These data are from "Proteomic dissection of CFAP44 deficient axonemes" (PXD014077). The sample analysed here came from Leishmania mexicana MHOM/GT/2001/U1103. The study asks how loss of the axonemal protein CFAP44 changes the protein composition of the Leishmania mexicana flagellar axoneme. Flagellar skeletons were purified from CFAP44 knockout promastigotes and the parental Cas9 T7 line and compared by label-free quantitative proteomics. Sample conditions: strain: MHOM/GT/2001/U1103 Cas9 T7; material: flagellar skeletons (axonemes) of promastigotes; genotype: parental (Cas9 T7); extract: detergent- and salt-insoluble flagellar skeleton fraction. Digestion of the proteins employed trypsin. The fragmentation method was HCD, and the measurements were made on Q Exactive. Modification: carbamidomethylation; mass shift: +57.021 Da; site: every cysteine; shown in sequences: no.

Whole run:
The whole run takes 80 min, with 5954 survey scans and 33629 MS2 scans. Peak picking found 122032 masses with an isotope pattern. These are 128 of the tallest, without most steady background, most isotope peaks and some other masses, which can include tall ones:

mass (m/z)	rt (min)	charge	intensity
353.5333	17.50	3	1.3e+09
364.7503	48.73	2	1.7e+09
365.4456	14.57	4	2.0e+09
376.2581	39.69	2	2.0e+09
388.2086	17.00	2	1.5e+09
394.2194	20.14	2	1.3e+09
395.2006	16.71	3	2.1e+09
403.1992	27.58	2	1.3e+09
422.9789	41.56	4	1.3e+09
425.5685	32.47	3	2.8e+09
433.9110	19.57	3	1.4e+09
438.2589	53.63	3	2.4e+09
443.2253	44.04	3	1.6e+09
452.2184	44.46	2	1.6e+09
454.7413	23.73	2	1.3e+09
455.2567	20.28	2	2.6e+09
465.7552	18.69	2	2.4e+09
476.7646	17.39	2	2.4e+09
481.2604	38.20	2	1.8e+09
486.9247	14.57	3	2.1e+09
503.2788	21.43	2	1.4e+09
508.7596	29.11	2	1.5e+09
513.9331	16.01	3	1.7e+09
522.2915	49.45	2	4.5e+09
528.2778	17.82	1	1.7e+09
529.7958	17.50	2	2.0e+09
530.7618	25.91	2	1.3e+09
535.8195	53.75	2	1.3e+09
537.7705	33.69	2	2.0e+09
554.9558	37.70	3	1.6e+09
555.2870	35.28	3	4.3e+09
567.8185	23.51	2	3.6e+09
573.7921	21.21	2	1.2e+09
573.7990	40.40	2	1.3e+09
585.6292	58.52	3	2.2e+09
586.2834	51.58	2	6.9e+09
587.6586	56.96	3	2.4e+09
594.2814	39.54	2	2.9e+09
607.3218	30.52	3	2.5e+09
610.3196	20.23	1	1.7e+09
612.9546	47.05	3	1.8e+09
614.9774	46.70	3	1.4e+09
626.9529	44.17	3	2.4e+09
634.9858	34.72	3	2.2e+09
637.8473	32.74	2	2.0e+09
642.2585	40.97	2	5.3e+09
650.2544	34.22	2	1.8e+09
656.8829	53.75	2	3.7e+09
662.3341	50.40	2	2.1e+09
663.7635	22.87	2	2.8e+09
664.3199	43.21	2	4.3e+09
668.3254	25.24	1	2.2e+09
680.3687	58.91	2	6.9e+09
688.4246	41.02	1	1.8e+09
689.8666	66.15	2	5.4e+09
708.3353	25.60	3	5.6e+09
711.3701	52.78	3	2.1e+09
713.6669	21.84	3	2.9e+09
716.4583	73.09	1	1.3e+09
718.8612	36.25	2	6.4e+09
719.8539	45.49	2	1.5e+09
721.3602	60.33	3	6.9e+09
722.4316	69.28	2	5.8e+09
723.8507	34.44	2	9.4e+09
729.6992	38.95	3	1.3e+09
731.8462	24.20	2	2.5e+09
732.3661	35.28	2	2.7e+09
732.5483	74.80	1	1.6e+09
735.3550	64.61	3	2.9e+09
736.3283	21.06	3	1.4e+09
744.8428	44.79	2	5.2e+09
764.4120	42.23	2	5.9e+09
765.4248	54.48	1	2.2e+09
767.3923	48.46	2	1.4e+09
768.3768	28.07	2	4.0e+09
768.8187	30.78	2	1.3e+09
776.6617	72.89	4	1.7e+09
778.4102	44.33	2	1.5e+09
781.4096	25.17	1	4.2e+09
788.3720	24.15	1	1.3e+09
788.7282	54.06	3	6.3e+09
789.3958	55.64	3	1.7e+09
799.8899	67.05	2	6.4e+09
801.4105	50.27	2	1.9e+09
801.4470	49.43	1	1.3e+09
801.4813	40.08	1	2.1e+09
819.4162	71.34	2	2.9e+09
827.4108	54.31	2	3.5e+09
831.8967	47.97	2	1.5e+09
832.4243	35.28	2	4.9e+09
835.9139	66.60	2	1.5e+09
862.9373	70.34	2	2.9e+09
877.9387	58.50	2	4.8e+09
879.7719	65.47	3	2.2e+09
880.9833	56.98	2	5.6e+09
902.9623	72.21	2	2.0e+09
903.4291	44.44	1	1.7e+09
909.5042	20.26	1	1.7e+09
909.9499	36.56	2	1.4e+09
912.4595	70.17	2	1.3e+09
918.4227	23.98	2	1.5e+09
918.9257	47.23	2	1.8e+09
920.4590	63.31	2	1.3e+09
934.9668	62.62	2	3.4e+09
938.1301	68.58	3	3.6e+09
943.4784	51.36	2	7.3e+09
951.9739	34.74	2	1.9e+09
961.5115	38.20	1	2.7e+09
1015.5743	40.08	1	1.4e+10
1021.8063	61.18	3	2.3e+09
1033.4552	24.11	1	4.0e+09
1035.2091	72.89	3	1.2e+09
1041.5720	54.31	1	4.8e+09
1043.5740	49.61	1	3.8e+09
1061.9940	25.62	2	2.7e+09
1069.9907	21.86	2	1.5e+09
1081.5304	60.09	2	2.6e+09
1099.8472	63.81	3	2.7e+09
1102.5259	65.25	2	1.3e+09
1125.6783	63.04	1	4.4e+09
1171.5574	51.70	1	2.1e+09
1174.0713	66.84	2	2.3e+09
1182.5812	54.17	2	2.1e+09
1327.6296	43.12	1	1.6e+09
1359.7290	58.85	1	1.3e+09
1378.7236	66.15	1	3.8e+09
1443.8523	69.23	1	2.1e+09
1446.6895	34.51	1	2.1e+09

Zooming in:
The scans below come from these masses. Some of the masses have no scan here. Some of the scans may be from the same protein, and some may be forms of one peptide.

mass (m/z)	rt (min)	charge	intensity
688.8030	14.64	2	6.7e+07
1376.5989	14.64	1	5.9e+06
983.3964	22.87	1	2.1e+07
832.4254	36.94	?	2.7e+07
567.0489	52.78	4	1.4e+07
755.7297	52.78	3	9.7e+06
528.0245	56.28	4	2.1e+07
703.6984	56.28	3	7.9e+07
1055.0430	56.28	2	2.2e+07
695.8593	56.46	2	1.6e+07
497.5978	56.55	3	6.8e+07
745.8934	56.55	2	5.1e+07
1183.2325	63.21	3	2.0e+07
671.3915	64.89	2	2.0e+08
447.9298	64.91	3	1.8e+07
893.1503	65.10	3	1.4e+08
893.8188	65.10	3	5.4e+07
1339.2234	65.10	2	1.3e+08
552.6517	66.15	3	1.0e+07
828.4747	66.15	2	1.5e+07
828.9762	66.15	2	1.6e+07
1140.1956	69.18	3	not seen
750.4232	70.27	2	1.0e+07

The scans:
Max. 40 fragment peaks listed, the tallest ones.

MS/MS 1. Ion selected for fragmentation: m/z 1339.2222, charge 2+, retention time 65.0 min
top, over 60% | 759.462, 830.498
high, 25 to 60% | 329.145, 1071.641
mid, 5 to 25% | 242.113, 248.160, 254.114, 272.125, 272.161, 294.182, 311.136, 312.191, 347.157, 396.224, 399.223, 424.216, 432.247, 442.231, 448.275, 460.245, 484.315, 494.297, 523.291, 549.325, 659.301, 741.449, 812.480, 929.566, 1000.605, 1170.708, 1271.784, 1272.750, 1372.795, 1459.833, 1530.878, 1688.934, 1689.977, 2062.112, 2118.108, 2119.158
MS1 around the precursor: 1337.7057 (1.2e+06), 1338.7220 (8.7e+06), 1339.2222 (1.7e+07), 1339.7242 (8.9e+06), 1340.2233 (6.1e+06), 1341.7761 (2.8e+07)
Ions assigned: 248.16 = y2 +TK, 448.28 = y4 +SL, 549.33 = y5 +T, 759.46 = y7 +PL, 830.50 = y8 +A, 929.57 = y9 +V, 1000.61 = y10 +A, 1071.64 = y11 +A, 1170.71 = y12 +V, 1372.80 = y14 +TT, 1459.83 = y15 +S, 1530.88 = y16 +A, 1688.93 = y18 +SA, 2118.11 = y23, 347.16 = b4, 460.25 = b5 +L, 741.45 = y7-H2O, 812.48 = y8-H2O, 272.13 = b3-H2O, 329.15 = b4-H2O, 442.23 = b5-H2O, 432.25 = a5, 242.11 = int GPS, 272.16 = int TGL, 294.18 = int PLT-H2O, 312.19 = int PLT, 399.22 = int PLTS
Likeliest peptide: STTGLVGPSSTSAASTTVAAVAPLTSLTK selected as M+1 (99%)

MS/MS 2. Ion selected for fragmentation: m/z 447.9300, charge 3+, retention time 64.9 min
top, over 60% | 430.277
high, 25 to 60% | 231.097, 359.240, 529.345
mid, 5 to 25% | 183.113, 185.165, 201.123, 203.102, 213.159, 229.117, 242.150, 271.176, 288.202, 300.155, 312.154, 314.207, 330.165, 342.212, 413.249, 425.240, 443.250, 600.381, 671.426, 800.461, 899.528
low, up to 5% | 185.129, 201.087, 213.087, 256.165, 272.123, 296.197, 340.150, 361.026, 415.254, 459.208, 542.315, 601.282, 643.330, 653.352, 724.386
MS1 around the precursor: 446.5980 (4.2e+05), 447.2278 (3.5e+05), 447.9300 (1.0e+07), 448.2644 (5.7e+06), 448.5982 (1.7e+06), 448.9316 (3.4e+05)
Ions assigned: 288.20 = y2 +LR, 359.24 = y3 +A, 430.28 = y4 +A, 529.35 = y5 +V, 600.38 = y6 +A, 800.46 = y8 +EA, 899.53 = y9 +V, 213.16 = b2 +LV, 314.21 = b3 +T, 443.25 = b4 +E, 542.32 = b5 +V, 271.18 = y2-NH3, 342.21 = y3-NH3, 413.25 = y4-NH3, 296.20 = b3-H2O, 425.24 = b4-H2O, 653.35 = b6-H2O, 724.39 = b7-H2O, 185.17 = a2, 415.25 = a4, 183.11 = int VT-H2O, 185.13 = int AL, 201.09 = int EA, 201.12 = int VT, 203.10 = int TE-CO, 213.09 = int TE-H2O, 229.12 = int EV, 231.10 = int TE, 242.15 = int AAV, 256.17 = int AAL, 272.12 = int EAA, 300.16 = int VEA, 312.15 = int VTE-H2O, 330.17 = int VTE, 459.21 = int TEVE
Likeliest peptide: LVTEVEAAVAALR (99%)

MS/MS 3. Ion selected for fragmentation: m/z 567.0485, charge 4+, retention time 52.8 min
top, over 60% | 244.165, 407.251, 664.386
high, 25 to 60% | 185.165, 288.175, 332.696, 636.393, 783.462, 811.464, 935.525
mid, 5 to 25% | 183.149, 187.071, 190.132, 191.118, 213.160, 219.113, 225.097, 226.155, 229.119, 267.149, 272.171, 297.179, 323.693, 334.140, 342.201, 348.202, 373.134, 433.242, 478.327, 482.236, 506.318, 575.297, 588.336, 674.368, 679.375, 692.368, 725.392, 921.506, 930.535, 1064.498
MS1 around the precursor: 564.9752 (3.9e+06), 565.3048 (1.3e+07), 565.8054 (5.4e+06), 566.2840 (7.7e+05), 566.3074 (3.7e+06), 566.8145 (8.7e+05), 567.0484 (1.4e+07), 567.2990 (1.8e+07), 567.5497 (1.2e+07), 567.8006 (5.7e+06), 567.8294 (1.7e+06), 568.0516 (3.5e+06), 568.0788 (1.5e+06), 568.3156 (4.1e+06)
Ions assigned: 244.17 = y2 +PK, 588.34 = y6, 725.39 = y7 +H, 935.53 = y9 +PL, 407.25 = b3 +RLH, 506.32 = b4 +V, 297.18 = b5++ +S, 664.39 = b6 +A, 332.70 = b6++, 811.46 = b7 +F, 226.16 = y2-H2O, 288.18 = b5-H2O++, 323.69 = b6-H2O++, 478.33 = a4, 636.39 = a6, 783.46 = a7, 187.07 = int AD, 191.12 = int AF-CO, 219.11 = int AF, 225.10 = int HS, 334.14 = int FAD, 348.20 = int PLH, 373.13 = int ADAD
Likeliest peptide: RLHVSAFFADADPLHSGTVPK (90%)

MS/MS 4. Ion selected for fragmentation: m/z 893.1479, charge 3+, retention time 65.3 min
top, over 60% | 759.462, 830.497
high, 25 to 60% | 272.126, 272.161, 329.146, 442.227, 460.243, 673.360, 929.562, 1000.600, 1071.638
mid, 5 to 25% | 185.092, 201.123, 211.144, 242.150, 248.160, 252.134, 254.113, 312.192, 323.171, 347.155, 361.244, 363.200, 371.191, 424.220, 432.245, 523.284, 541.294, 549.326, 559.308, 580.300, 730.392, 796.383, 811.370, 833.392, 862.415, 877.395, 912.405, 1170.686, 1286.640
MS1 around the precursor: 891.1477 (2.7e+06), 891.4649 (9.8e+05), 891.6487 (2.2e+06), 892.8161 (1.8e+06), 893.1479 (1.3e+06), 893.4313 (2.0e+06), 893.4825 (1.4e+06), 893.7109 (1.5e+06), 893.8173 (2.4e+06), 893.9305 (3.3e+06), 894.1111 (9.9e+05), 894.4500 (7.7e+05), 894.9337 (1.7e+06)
Ions assigned: 248.16 = y2 +TK, 361.24 = y3 +L, 549.33 = y5 +TS, 759.46 = y7 +PL, 830.50 = y8 +A, 929.56 = y9 +V, 1000.60 = y10 +A, 1071.64 = y11 +A, 347.16 = b4, 460.24 = b5 +L, 559.31 = b6 +V, 272.13 = b3-H2O, 329.15 = b4-H2O, 442.23 = b5-H2O, 541.29 = b6-H2O, 432.25 = a5, 185.09 = int PS, 201.12 = int TV, 211.14 = int PL, 242.15 = int VAA, 272.16 = int TGL, 312.19 = int PLT
Likeliest peptide: STTGLVGPSSTSAASTTVAAVAPLTSLTK selected as M+1 (90%)

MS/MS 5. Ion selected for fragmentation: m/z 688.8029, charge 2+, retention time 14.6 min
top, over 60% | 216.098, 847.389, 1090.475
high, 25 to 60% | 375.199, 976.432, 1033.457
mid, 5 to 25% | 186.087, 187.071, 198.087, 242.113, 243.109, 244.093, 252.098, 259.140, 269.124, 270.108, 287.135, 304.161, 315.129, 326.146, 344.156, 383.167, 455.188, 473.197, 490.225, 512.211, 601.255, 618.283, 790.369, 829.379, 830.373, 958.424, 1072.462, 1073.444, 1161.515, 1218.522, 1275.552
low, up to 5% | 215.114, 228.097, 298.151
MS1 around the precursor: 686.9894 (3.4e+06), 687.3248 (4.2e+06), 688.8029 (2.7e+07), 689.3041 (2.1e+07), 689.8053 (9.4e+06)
Ions assigned: 304.16 = y2 +ER, 375.20 = y3 +A, 490.23 = y4 +D, 618.28 = y5 +Q, 790.37 = y7 +TA, 847.39 = y8 +G, 976.43 = y9 +E, 1033.46 = y10 +G, 1090.48 = y11 +G, 1161.52 = y12 +A, 1218.52 = y13 +G, 1275.55 = y14 +G, 216.10 = b3 +TGG, 287.14 = b4 +A, 344.16 = b5 +G, 1073.44 = b13, 473.20 = y4-NH3, 601.26 = y5-NH3, 829.38 = y8-H2O, 958.42 = y9-H2O, 1072.46 = y11-H2O, 198.09 = b3-H2O, 269.12 = b4-H2O, 326.15 = b5-H2O, 383.17 = b6-H2O, 512.21 = b7-H2O, 259.14 = a4, 186.09 = int GGA, 187.07 = int GE, 243.11 = int GGAG, 244.09 = int QD, 315.13 = int AQD
Likeliest peptide: TGGAGGEGTAQDAER (99%)

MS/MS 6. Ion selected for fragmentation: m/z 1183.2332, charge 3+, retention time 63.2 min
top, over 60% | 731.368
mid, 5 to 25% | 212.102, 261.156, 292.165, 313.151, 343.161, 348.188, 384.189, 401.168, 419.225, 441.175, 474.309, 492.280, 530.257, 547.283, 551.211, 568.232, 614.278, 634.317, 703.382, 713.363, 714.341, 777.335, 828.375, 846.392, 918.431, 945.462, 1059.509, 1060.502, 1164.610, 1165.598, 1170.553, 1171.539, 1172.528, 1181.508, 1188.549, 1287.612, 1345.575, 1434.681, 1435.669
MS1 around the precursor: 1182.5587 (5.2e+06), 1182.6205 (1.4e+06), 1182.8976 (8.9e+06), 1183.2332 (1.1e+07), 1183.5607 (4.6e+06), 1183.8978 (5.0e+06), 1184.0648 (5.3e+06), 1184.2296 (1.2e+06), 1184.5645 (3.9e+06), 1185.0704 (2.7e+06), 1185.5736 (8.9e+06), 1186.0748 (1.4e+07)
Ions assigned: 261.16 = y3 +GGK, 348.19 = y4 +S, 419.23 = y5 +A, 547.28 = y6 +Q, 634.32 = y7 +S, 731.37 = y8 +P, 846.39 = y9 +D, 945.46 = y10 +V, 1060.50 = y11 +D, 1188.55 = y12 +Q, 1287.61 = y13 +V, 1434.68 = y14 +F, 292.17 = b2 +KY, 492.28 = b4 +TV, 703.38 = b6 +PN, 1059.51 = b10, 530.26 = b10++, 918.43 = b17++, 713.36 = y8-H2O, 714.34 = y8-NH3, 828.38 = y9-H2O, 1170.55 = y12-H2O, 1171.54 = y12-NH3, 212.10 = int PN, 313.15 = int PSQ, 343.16 = int EVN, 384.19 = int PSQA, 401.17 = int PSSE, 441.18 = int NYY, 568.23 = int PNPDGS, 614.28 = int PSSEVN
Likeliest peptide: KYTVPNPDGSPSSEVNYYLFVQDVDPSQASGGK selected as M+2 (98%)

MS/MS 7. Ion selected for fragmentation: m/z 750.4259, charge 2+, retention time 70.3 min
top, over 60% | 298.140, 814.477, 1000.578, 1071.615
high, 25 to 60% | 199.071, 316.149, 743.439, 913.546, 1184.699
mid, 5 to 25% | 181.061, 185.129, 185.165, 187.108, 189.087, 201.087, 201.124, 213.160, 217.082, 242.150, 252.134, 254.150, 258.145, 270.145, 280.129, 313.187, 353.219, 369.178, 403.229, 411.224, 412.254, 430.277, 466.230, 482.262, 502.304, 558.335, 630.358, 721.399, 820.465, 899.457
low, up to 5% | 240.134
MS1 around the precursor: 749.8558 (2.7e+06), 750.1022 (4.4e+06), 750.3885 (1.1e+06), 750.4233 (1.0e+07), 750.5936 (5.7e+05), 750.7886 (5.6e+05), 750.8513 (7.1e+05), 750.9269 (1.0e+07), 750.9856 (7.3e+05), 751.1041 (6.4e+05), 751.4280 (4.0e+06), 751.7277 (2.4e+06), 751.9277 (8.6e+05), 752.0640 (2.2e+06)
Ions assigned: 403.23 = y3 +VER, 630.36 = y5 +QV, 743.44 = y6 +L, 814.48 = y7 +A, 913.55 = y8 +V, 1000.58 = y9 +S, 1071.62 = y10 +A, 1184.70 = y11 +L, 217.08 = b2 +ES, 316.15 = b3 +V, 199.07 = b2-H2O, 298.14 = b3-H2O, 411.22 = b4-H2O, 482.26 = b5-H2O, 189.09 = a2, 185.13 = int LA, 185.17 = int VL-CO, 187.11 = int SV, 213.16 = int VL, 240.13 = int ASV-H2O, 242.15 = int LQ, 258.15 = int ASV, 313.19 = int ALQ, 412.25 = int VALQ
Likeliest peptide: ESVLASVALQVVER (99%)
Likely co-fragmented peptide: LSEQVLHHKDEQDSLALDIEGLQGAAEVYQLAAR (5+), giving 201.12 = b2, 430.28 = y4, 558.34 = y5, 721.40 = y6, 820.47 = y7

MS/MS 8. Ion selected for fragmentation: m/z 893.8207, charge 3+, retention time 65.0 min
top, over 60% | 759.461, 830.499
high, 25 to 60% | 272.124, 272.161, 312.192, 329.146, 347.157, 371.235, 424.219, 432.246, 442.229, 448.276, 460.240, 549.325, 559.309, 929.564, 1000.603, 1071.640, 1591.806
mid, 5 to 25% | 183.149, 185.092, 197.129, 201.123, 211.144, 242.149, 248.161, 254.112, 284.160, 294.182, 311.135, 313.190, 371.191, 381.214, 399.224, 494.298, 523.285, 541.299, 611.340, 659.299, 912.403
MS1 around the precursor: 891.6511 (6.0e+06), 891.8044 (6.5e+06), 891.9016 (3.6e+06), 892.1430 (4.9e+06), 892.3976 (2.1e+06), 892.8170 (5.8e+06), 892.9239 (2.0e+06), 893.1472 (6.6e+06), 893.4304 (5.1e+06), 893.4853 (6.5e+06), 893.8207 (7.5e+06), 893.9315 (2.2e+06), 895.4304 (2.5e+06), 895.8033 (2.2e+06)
Ions assigned: 248.16 = y2 +TK, 448.28 = y4 +SL, 549.33 = y5 +T, 759.46 = y7 +PL, 830.50 = y8 +A, 929.56 = y9 +V, 1000.60 = y10 +A, 1071.64 = y11 +A, 347.16 = b4, 460.24 = b5 +L, 559.31 = b6 +V, 272.12 = b3-H2O, 329.15 = b4-H2O, 442.23 = b5-H2O, 541.30 = b6-H2O, 432.25 = a5, 183.15 = int PL-CO, 185.09 = int PS, 201.12 = int TV, 211.14 = int PL, 242.15 = int VAA, 272.16 = int TGL, 294.18 = int PLT-H2O, 312.19 = int PLT, 399.22 = int PLTS
Likeliest peptide: STTGLVGPSSTSAASTTVAAVAPLTSLTK selected as M+3 (90%)

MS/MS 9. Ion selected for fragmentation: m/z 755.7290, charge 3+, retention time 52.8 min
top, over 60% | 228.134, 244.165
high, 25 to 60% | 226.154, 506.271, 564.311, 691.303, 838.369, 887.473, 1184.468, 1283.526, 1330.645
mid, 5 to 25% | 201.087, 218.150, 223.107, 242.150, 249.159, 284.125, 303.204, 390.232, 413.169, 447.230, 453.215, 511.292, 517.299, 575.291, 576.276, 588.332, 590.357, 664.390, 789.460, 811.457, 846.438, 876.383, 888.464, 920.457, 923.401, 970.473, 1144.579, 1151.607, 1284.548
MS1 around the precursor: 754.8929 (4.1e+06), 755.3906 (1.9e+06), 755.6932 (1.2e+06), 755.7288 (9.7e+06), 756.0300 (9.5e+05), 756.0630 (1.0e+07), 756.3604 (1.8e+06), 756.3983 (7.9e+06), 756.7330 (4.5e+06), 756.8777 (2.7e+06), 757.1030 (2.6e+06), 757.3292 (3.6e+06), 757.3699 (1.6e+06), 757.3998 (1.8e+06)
The same neutral mass as scan 3, at another charge and at about the same time. Shared peaks include scan 3's b6, b7, y2 and y6.
Ions assigned: 244.17 = y2 +PK, 588.33 = y6, 664.39 = b6, 811.46 = b7 +F, 1144.58 = b10 +FAD, 1330.65 = b12 +AD, 226.15 = y2-H2O, 242.15 = y5-H2O++, 506.27 = b9-H2O++, 284.13 = int ADP
Likeliest peptide: RLHVSAFFADADPLHSGTVPK (90%)

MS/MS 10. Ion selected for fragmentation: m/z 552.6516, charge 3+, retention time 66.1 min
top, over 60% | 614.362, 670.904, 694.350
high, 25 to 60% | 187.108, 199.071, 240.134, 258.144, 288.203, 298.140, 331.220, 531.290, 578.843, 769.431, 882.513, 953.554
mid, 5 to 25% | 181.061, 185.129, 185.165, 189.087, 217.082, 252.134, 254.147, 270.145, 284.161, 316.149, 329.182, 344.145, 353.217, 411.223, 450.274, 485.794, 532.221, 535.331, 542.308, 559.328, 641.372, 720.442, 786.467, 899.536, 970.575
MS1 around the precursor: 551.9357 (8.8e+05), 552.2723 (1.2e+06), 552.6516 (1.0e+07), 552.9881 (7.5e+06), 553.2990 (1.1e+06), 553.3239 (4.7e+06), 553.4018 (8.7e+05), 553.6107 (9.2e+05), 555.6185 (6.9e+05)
Compared with scan 7, this peptide measures about 156.10 Da heavier. Recurring here: that scan's b2 and b3. Moved by the same mass: scan 7's y3 to 559.33 (y4 here), y5 to 786.47 (y6 here), y6 to 899.54 (y7 here), y7 to 970.58 (y8 here).
Ions assigned: 331.22 = y2 +RR, 559.33 = y4 +VE, 786.47 = y6 +QV, 899.54 = y7 +L, 450.27 = y7++, 970.58 = y8 +A, 485.79 = y8++, 535.33 = y9++ +V, 578.84 = y10++ +S, 614.36 = y11++ +A, 670.90 = y12++ +L, 720.44 = y13++ +V, 217.08 = b2 +ES, 316.15 = b3 +V, 542.31 = y4-NH3, 641.37 = y5-NH3, 769.43 = y6-NH3, 882.51 = y7-NH3, 953.55 = y8-NH3, 199.07 = b2-H2O, 298.14 = b3-H2O, 411.22 = b4-H2O, 189.09 = a2, 185.13 = int LA, 187.11 = int SV, 240.13 = int ASV-H2O, 258.14 = int ASV, 329.18 = int ASVA
Likeliest peptide: ESVLASVALQVVERR (99%)

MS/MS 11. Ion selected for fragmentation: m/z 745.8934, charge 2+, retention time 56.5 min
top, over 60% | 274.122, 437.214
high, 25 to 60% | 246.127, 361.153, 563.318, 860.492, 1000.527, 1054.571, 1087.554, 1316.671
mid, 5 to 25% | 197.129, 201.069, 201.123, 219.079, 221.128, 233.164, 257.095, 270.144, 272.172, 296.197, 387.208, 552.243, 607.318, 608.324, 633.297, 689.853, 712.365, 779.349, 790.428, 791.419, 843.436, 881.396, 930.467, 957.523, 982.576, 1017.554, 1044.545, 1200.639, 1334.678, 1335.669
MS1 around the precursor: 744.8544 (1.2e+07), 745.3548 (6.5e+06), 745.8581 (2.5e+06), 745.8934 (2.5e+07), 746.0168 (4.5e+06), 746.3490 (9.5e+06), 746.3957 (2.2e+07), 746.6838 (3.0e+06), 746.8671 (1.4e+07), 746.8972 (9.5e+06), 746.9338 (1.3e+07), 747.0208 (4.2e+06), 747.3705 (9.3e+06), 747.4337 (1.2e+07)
Ions assigned: 437.21 = y3 +FDR, 552.24 = y4 +D, 1017.55 = y8, 274.12 = b2 +IC, 387.21 = b3 +L, 1054.57 = b9, 1316.67 = b11 +FD, 1000.53 = y8-NH3, 1087.55 = y9-NH3, 1200.64 = y10-NH3, 246.13 = a2, 197.13 = int PV, 201.12 = int LS, 361.15 = int CLS
Likeliest peptide: ICLSPVLRDFDR (99%)

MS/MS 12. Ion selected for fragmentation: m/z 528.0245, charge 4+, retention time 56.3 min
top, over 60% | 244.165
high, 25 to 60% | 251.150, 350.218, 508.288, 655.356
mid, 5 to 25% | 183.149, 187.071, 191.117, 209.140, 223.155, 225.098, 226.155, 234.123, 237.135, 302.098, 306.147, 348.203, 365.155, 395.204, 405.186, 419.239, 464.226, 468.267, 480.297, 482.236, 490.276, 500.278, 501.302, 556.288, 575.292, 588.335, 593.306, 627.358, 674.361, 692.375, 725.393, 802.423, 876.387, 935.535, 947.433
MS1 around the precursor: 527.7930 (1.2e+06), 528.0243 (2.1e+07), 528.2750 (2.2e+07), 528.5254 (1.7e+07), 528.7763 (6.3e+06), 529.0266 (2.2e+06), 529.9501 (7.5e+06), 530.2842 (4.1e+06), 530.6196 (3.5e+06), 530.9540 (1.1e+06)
Relative to scan 3, this peptide measures about 156.10 Da lighter. The peaks in common include scan 3's y2, y6, y7 and y9. Shifted by that mass: scan 3's b3 to 251.15 (b2 here), b4 to 350.22 (b3 here), b6 to 508.29 (b5 here), b7 to 655.36 (b6 here).
Ions assigned: 244.17 = y2 +PK, 501.30 = y5 +GTV, 588.34 = y6 +S, 725.39 = y7 +H, 935.54 = y9 +PL, 468.27 = y9++, 251.15 = b2 +LH, 350.22 = b3 +V, 508.29 = b5 +SA, 655.36 = b6 +F, 802.42 = b7 +F, 226.16 = y2-H2O, 419.24 = b4-H2O, 490.28 = b5-H2O, 223.16 = a2, 627.36 = a6, 187.07 = int AD, 209.14 = int HV-CO, 225.10 = int HS, 237.14 = int HV, 302.10 = int DAD, 348.20 = int PLH, 395.20 = int HVSA, 593.31 = int PLHSGT
Likeliest peptide: LHVSAFFADADPLHSGTVPK (99%)

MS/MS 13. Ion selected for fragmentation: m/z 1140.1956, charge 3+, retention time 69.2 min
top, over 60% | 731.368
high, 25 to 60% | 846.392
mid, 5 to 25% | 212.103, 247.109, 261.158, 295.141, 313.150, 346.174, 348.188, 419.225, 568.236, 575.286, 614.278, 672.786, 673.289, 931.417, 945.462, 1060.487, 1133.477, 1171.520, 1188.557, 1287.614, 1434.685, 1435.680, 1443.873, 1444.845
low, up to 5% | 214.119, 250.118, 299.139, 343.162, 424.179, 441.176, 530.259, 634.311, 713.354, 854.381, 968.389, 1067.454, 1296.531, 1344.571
Ions assigned: 261.16 = y3 +GGK, 348.19 = y4 +S, 419.23 = y5 +A, 634.31 = y7 +SQ, 731.37 = y8 +P, 846.39 = y9 +D, 945.46 = y10 +V, 1060.49 = y11 +D, 1188.56 = y12 +Q, 1287.61 = y13 +V, 1434.69 = y14 +F, 575.29 = b5, 931.42 = b9, 530.26 = y6-NH3, 713.35 = y8-H2O, 1171.52 = y12-NH3, 247.11 = b2-H2O, 346.17 = b3-H2O, 212.10 = int PN, 214.12 = int VN, 295.14 = int PSQ-H2O, 313.15 = int PSQ, 343.16 = int EVN, 441.18 = int NYY, 568.24 = int PNPDGS, 614.28 = int PSSEVN, 1435.68 = y14 M+1
Likeliest peptide: YTVPNPDGSPSSEVNYYLFVQDVDPSQASGGK selected as M+1 (80%) or YTVPNPDGSPSSEVN(+0.98)YYLFVQDVDPSQASGGK (10%)
Either deamidation, or the instrument picked a heavier isotope.

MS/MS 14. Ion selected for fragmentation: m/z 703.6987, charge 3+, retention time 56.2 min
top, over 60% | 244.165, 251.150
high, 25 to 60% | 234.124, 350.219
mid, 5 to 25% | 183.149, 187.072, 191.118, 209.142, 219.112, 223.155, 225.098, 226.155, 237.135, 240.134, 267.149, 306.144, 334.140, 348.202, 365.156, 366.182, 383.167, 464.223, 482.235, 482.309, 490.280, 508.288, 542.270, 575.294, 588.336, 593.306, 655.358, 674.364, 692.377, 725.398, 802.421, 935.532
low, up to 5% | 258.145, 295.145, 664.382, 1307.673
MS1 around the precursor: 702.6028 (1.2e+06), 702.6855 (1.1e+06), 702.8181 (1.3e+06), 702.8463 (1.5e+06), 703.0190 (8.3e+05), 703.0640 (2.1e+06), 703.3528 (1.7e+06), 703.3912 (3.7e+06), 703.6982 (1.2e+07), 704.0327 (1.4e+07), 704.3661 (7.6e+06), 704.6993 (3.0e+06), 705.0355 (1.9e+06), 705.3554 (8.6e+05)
The same neutral mass as scan 12, in a different charge state and at about the same time. The peaks in common include that scan's b3, b5, b6, b7, y2, y6, y7 and y9.
Ions assigned: 244.17 = y2 +PK, 588.34 = y6, 725.40 = y7 +H, 935.53 = y9 +PL, 251.15 = b2 +LH, 350.22 = b3 +V, 508.29 = b5 +SA, 655.36 = b6 +F, 802.42 = b7 +F, 226.16 = y2-H2O, 490.28 = b5-H2O, 223.16 = a2, 187.07 = int AD, 191.12 = int AF-CO, 209.14 = int HV-CO, 219.11 = int AF, 225.10 = int HS, 237.14 = int HV, 240.13 = int VSA-H2O, 258.15 = int VSA, 267.15 = int FF-CO, 295.15 = int FF, 306.14 = int SAF, 334.14 = int FAD, 348.20 = int PLH, 366.18 = int AFF, 383.17 = int HSGT, 593.31 = int PLHSGT
Likeliest peptide: LHVSAFFADADPLHSGTVPK (90%)

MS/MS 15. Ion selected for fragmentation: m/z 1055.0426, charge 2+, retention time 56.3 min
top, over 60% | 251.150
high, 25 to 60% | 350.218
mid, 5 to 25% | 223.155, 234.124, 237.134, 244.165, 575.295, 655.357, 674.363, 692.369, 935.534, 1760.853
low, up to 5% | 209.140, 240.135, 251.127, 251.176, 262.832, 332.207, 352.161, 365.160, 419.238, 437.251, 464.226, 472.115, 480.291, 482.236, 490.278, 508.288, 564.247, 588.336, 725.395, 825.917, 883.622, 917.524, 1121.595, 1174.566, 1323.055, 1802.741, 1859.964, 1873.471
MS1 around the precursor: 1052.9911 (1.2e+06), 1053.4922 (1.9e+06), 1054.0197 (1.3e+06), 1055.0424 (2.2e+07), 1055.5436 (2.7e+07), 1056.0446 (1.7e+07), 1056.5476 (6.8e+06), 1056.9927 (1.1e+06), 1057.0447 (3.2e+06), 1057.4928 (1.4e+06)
Same neutral mass as scan 12, in a different charge state and at about the same time. Shared peaks include that scan's b2, b3, b5, b6, y2, y6, y7 and y9.
Ions assigned: 244.17 = y2 +PK, 588.34 = y6, 725.40 = y7 +H, 935.53 = y9 +PL, 1121.60 = y11 +AD, 251.15 = b2 +LH, 350.22 = b3 +V, 437.25 = b4 +S, 508.29 = b5 +A, 655.36 = b6 +F, 917.52 = y9-H2O, 332.21 = b3-H2O, 419.24 = b4-H2O, 490.28 = b5-H2O, 223.16 = a2, 480.29 = a5, 209.14 = int HV-CO, 237.13 = int HV
Likeliest peptide: LHVSAFFADADPLHSGTVPK (99%)

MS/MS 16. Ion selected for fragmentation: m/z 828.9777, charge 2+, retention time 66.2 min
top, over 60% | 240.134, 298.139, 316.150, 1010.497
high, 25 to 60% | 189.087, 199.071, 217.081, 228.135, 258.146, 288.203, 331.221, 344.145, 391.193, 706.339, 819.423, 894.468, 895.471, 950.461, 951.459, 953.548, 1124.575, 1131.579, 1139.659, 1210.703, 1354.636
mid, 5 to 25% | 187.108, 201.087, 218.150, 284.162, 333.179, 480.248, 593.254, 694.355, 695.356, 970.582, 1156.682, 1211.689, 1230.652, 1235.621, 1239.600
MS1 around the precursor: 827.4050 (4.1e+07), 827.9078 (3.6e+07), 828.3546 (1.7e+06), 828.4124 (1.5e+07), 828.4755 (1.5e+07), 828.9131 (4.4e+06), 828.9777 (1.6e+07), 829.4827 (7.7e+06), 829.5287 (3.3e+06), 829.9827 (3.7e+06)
Ions assigned: 331.22 = y2 +RR, 970.58 = y8, 1156.68 = y10 +SV, 217.08 = b2 +ES, 316.15 = b3 +V, 953.55 = y8-NH3, 1139.66 = y10-NH3, 1210.70 = y11-NH3, 199.07 = b2-H2O, 298.14 = b3-H2O, 189.09 = a2, 240.13 = int ASV-H2O, 258.15 = int ASV
Likeliest peptide: ESVLASVALQVVERR selected as M+1 (90%)

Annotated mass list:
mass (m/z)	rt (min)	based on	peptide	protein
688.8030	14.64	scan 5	TGGAGGEGTAQDAER	EF-hand domain-containing protein (E9ANM5)
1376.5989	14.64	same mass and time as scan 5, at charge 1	TGGAGGEGTAQDAER	EF-hand domain-containing protein (E9ANM5)
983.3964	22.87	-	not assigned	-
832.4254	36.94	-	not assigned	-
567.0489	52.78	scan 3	RLHVSAFFADADPLHSGTVPK	EF-hand domain-containing protein (E9ANM5)
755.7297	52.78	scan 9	RLHVSAFFADADPLHSGTVPK	EF-hand domain-containing protein (E9ANM5)
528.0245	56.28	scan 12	LHVSAFFADADPLHSGTVPK	EF-hand domain-containing protein (E9ANM5)
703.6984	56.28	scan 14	LHVSAFFADADPLHSGTVPK	EF-hand domain-containing protein (E9ANM5)
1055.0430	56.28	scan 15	LHVSAFFADADPLHSGTVPK	EF-hand domain-containing protein (E9ANM5)
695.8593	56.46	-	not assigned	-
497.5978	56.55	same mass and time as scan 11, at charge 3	ICLSPVLRDFDR	EF-hand domain-containing protein (E9ANM5)
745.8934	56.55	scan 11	ICLSPVLRDFDR	EF-hand domain-containing protein (E9ANM5)
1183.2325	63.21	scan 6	KYTVPNPDGSPSSEVNYYLFVQDVDPSQASGGK selected as M+2	EF-hand domain-containing protein (E9ANM5)
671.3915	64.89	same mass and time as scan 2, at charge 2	LVTEVEAAVAALR	EF-hand domain-containing protein (E9ANM5)
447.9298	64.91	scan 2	LVTEVEAAVAALR	EF-hand domain-containing protein (E9ANM5)
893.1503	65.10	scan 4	STTGLVGPSSTSAASTTVAAVAPLTSLTK selected as M+1	EF-hand domain-containing protein (E9ANM5)
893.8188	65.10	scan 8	STTGLVGPSSTSAASTTVAAVAPLTSLTK selected as M+3	EF-hand domain-containing protein (E9ANM5)
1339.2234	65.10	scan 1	STTGLVGPSSTSAASTTVAAVAPLTSLTK selected as M+1	EF-hand domain-containing protein (E9ANM5)
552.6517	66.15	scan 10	ESVLASVALQVVERR	EF-hand domain-containing protein (E9ANM5)
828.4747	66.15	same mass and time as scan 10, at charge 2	ESVLASVALQVVERR	EF-hand domain-containing protein (E9ANM5)
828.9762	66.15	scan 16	ESVLASVALQVVERR selected as M+1	EF-hand domain-containing protein (E9ANM5)
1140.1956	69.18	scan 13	YTVPNPDGSPSSEVNYYLFVQDVDPSQASGGK selected as M+1 (uncertain)	EF-hand domain-containing protein (E9ANM5)
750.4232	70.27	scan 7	ESVLASVALQVVER	EF-hand domain-containing protein (E9ANM5)

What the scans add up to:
- Scans 1, 2, 3, 4, 5, 6, 7, 8, 9, 10, 11, 12, 13, 14, 15 and 16: 10 peptides of EF-hand domain-containing protein (LMXM_11_0810, E9ANM5). These scans cover residues 408-419, 457-489, 498-561, 601-613 and 621-635 of its 974 residues.